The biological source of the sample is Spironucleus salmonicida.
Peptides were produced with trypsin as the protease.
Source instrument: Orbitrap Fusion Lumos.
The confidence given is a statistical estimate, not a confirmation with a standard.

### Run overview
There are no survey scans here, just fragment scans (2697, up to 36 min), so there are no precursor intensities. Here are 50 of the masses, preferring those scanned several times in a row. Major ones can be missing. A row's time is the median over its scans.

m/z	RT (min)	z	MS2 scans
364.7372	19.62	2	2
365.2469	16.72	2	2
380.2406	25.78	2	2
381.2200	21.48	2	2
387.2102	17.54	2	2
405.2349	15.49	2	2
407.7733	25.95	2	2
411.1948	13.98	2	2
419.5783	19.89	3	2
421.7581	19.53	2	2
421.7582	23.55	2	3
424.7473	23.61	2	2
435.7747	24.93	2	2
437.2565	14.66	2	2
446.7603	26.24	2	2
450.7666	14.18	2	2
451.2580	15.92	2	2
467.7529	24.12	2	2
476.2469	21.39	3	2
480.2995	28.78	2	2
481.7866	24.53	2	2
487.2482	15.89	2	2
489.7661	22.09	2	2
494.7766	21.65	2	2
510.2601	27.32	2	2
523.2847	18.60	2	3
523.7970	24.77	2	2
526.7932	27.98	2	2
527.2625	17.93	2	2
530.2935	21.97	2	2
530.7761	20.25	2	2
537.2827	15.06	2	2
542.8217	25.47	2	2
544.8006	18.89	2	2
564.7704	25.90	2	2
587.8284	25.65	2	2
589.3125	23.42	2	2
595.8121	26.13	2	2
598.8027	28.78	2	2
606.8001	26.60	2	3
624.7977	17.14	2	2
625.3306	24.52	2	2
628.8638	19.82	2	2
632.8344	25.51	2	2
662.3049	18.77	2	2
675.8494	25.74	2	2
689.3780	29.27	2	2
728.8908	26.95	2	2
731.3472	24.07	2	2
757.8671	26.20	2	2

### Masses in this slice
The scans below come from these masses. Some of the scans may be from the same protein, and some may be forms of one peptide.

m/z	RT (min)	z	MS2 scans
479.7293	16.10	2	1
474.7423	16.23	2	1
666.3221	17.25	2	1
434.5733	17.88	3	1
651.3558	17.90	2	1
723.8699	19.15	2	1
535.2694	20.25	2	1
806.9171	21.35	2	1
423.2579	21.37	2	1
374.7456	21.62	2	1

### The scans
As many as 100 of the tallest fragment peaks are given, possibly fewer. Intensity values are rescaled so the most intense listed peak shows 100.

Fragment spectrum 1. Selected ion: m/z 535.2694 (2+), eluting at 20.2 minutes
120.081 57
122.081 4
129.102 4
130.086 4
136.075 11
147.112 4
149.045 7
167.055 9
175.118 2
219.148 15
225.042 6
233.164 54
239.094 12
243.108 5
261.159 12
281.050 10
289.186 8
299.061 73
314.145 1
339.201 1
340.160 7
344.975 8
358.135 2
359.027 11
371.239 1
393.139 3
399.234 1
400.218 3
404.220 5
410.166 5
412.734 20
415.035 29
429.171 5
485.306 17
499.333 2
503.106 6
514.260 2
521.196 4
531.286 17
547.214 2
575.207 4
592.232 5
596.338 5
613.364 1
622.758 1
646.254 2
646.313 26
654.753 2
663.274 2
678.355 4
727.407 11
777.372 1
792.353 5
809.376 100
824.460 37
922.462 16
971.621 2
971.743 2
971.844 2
Fragment ions: y1 = 147.112 | y3 = 289.186 | y5 = 531.286 | y6 = 646.313 | y7 = 809.376 | y8 = 922.462 | b2 = 261.159 | y1-H2O = 129.102 | y1-NH3 = 130.086 | y4-H2O = 399.234 | y4-NH3 = 400.218 | y5-NH3 = 514.260 | y7-NH3 = 792.353 | a2 = 233.164 | internal NQ = 243.108 | internal NQA = 314.145 | internal DNQ = 358.135 | internal YDN = 393.139 | internal DNQA = 429.171 | internal YDNQ = 521.196 | imm. F = 120.081 | imm. Y = 136.075
Top candidate: FLYDNQAAK [very high, 99%]
Source protein: Outer-arm dynein gamma (SS50377_25678, A0A9P8RWI0)
Looks chimeric with: FVPNQPQLK/2 at m/z 535.80, with y4 = 485.306 | y5 = 613.364 | y6 = 727.407 | y7 = 824.460

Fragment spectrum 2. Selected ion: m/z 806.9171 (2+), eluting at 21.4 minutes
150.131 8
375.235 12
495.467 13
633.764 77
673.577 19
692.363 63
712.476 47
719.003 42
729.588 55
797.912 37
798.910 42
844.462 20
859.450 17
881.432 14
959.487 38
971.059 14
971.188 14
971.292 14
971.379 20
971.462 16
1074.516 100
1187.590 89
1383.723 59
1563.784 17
Fragment ions: y3 = 375.235 | y7 = 844.462 | y8 = 959.487 | y9 = 1074.516 | y10 = 1187.590 | y12 = 1383.723 | y12++ = 692.363 | precursor-H2O++ = 797.912
Top candidate: QTPVLDDNQVQTVR [high, 90%]
Source protein: Uncharacterized protein (SS50377_14862, V6LNI7)

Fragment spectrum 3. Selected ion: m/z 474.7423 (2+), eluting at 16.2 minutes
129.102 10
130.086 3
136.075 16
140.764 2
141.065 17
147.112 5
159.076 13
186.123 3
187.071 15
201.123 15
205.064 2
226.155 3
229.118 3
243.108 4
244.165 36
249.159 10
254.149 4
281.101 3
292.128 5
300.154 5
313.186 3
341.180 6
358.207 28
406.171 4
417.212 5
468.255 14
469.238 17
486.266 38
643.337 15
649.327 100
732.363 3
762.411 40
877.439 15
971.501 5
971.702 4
Fragment ions: y1 = 147.112 | y2 = 244.165 | y3 = 358.207 | y4 = 486.266 | y5 = 649.327 | y6 = 762.411 | y7 = 877.439 | b2 = 187.071 | b3 = 300.154 | y1-H2O = 129.102 | y1-NH3 = 130.086 | y2-H2O = 226.155 | y3-NH3 = 341.180 | y4-H2O = 468.255 | y4-NH3 = 469.238 | a2 = 159.076 | internal DL-CO = 201.123 | internal DL = 229.118 | internal QN = 243.108 | internal YQ = 292.128 | internal YQN = 406.171 | imm. Y = 136.075
Top candidate: ADLYQNPK [very high, 99%]
Source protein: Uncharacterized protein (SS50377_12187, V6LT12)

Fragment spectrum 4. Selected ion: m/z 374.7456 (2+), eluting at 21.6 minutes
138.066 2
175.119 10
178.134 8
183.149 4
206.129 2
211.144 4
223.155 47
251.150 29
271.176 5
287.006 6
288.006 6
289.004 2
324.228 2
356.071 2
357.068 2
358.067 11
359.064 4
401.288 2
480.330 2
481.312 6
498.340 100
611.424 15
Fragment ions: nothing assigned
Top candidate: none found

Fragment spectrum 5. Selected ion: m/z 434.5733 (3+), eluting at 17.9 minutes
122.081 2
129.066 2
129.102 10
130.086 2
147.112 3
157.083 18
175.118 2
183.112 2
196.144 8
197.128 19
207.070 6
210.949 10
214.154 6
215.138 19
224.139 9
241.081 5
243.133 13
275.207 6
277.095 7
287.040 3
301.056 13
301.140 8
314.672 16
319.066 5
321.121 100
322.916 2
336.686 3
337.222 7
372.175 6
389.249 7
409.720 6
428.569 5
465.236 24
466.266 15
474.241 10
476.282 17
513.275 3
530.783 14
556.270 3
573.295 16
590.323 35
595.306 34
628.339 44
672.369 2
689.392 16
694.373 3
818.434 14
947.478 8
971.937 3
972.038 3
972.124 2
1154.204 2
Fragment ions: y1 = 147.112 | y2 = 275.207 | y3 = 389.249 | y4 = 476.282 | y5 = 590.323 | y6 = 689.392 | y7 = 818.434 | y7++ = 409.720 | y8 = 947.478 | y8++ = 474.241 | y9++ = 530.783 | y1-H2O = 129.102 | y1-NH3 = 130.086 | y5-NH3 = 573.295 | y6-NH3 = 672.369 | y6-NH3++ = 336.686 | y8-H2O++ = 465.236 | b2-H2O = 224.139 | b3-H2O = 337.222 | b4-H2O = 466.266 | b5-H2O = 595.306 | b6-H2O = 694.373 | a2 = 214.154 | precursor-H2O+++ = 428.569 | internal LE-CO = 215.138 | internal LE = 243.133 | internal LEE = 372.175
Top candidate: QLLEEVNSNKK [very high, 99%]
Source protein: Outer-arm dynein gamma (SS50377_25678, A0A9P8RWI0)

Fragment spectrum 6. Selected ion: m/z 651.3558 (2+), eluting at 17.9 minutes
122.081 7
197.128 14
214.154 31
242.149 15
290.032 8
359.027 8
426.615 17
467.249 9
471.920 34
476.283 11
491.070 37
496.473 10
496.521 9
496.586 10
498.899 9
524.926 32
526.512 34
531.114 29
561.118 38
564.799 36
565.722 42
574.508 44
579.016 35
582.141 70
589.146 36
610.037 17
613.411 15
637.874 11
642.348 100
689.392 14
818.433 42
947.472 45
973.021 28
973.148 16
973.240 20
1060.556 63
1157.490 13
Same neutral mass as scan 5, in a different charge state and at about the same time. Recurring here: scan 5's y4, y6, y7 and y8.
Fragment ions: y4 = 476.283 | y6 = 689.392 | y7 = 818.433 | y8 = 947.472 | y9 = 1060.556 | b2 = 242.149 | b4-NH3 = 467.249 | a2 = 214.154 | precursor-H2O++ = 642.348
Top candidate: QLLEEVNSNKK [very high, 99%]
Source protein: Outer-arm dynein gamma (SS50377_25678, A0A9P8RWI0)

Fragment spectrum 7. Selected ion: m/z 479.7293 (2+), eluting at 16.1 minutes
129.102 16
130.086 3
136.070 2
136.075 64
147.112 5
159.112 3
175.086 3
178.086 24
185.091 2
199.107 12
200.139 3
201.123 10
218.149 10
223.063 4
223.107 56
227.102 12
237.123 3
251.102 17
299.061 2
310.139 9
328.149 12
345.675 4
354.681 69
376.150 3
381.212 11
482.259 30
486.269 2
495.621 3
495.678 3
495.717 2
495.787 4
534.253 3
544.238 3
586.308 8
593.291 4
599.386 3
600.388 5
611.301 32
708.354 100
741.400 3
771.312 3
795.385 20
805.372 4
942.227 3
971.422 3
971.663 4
Fragment ions: y1 = 147.112 | y2 = 218.149 | y3 = 381.212 | y4 = 482.259 | y5 = 611.301 | y6 = 708.354 | y6++ = 354.681 | y7 = 795.385 | b2 = 251.102 | y1-H2O = 129.102 | y1-NH3 = 130.086 | y2-H2O = 200.139 | y2-NH3 = 201.123 | y5-H2O = 593.291 | y6-H2O++ = 345.675 | a2 = 223.107 | internal SP = 185.091 | internal PE-CO = 199.107 | internal PE = 227.102 | internal PET-H2O = 310.139 | internal PET = 328.149 | imm. Y = 136.075
Top candidate: YSPETYAK [very high, 99%]
Source protein: Outer-arm dynein gamma (SS50377_25678, A0A9P8RWI0)

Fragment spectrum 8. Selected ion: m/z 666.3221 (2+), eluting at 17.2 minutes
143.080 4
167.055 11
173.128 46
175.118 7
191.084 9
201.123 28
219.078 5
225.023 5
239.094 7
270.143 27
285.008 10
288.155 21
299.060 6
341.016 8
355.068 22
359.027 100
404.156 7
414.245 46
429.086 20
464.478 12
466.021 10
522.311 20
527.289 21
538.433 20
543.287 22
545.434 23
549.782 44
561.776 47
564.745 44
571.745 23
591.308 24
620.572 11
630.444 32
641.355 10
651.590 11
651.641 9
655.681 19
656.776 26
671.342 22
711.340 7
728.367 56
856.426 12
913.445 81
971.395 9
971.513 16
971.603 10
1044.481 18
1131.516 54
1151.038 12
Fragment ions: y1 = 175.118 | y4 = 414.245 | y5 = 543.287 | y6 = 671.342 | y7 = 728.367 | y8 = 856.426 | y9 = 913.445 | y10 = 1044.481 | y11 = 1131.516 | b2 = 201.123 | b3 = 288.155 | y7-NH3 = 711.340 | b3-H2O = 270.143 | a2 = 173.128 | internal SMGQ = 404.156
Top candidate: SISMGQGQEPAAR [very high, 99%]
Source protein: Outer-arm dynein gamma (SS50377_25678, A0A9P8RWI0)

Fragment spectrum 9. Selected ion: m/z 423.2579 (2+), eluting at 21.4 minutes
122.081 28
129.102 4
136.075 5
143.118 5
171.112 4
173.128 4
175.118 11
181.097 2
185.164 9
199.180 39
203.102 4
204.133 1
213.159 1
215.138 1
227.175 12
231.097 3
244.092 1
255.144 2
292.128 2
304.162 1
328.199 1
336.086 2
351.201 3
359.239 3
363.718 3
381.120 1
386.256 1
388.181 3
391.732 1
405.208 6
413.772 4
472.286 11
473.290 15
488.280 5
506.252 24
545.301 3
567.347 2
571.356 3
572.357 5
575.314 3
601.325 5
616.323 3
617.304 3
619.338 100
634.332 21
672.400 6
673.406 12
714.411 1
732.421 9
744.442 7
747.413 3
Fragment ions: y1 = 175.118 | y2 = 304.162 | y3 = 405.208 | y4 = 506.252 | y5 = 619.338 | y6 = 732.421 | b2 = 227.175 | y3-NH3 = 388.181 | y5-H2O = 601.325 | y6-H2O = 714.411 | a2 = 199.180 | internal TT = 203.102 | internal LT = 215.138 | internal TE = 231.097
Top candidate: LILTTER [very high, 99%]
Source protein: Outer-arm dynein gamma (SS50377_25678, A0A9P8RWI0)

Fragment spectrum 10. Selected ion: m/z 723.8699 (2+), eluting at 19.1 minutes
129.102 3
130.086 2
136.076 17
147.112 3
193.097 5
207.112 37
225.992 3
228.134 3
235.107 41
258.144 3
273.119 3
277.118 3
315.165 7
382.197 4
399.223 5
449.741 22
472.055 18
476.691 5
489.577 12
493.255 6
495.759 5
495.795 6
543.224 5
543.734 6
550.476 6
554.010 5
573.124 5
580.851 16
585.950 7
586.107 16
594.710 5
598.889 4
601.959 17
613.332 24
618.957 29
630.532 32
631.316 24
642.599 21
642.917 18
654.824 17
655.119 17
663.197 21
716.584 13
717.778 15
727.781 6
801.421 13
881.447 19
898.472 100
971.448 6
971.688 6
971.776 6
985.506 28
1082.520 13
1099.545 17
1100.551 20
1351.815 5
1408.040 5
Fragment ions: y1 = 147.112 | y5 = 631.316 | y7 = 801.421 | y8 = 898.472 | y8++ = 449.741 | y9 = 985.506 | y9++ = 493.255 | y10 = 1099.545 | b2 = 235.107 | y1-H2O = 129.102 | y1-NH3 = 130.086 | y2-NH3 = 258.144 | y8-NH3 = 881.447 | y10-NH3 = 1082.520 | a2 = 207.112 | internal LN = 228.134 | internal LNS = 315.165 | imm. Y = 136.076 | y10 isotope = 1100.551
Top candidate: AYLNSPGINNQQK [very high, 99%]
Source protein: Uncharacterized protein (SS50377_12187, V6LT12)

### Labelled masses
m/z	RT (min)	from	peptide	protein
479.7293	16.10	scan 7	YSPETYAK	Outer-arm dynein gamma (A0A9P8RWI0)
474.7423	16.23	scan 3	ADLYQNPK	Uncharacterized protein (V6LT12)
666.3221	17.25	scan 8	SISMGQGQEPAAR	Outer-arm dynein gamma (A0A9P8RWI0)
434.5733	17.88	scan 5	QLLEEVNSNKK	Outer-arm dynein gamma (A0A9P8RWI0)
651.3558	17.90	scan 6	QLLEEVNSNKK	Outer-arm dynein gamma (A0A9P8RWI0)
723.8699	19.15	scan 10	AYLNSPGINNQQK	Uncharacterized protein (V6LT12)
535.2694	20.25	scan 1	FLYDNQAAK	Outer-arm dynein gamma (A0A9P8RWI0)
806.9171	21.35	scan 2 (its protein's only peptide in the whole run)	QTPVLDDNQVQTVR	Uncharacterized protein (V6LNI7) (rests on one peptide)
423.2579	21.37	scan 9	LILTTER	Outer-arm dynein gamma (A0A9P8RWI0)
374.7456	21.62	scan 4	not assigned	-

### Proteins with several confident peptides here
- Scans 1, 5, 6, 7, 8 and 9: 5 peptides of Outer-arm dynein gamma (SS50377_25678, A0A9P8RWI0). These scans cover residues 2644-2652, 3853-3860, 3895-3905, 4232-4244 and 4335-4341 of its 4861 residues.
- Scans 3 and 10: 2 peptides of Uncharacterized protein (SS50377_12187, V6LT12). These scans cover residues 73-85 and 141-148 of its 808 residues.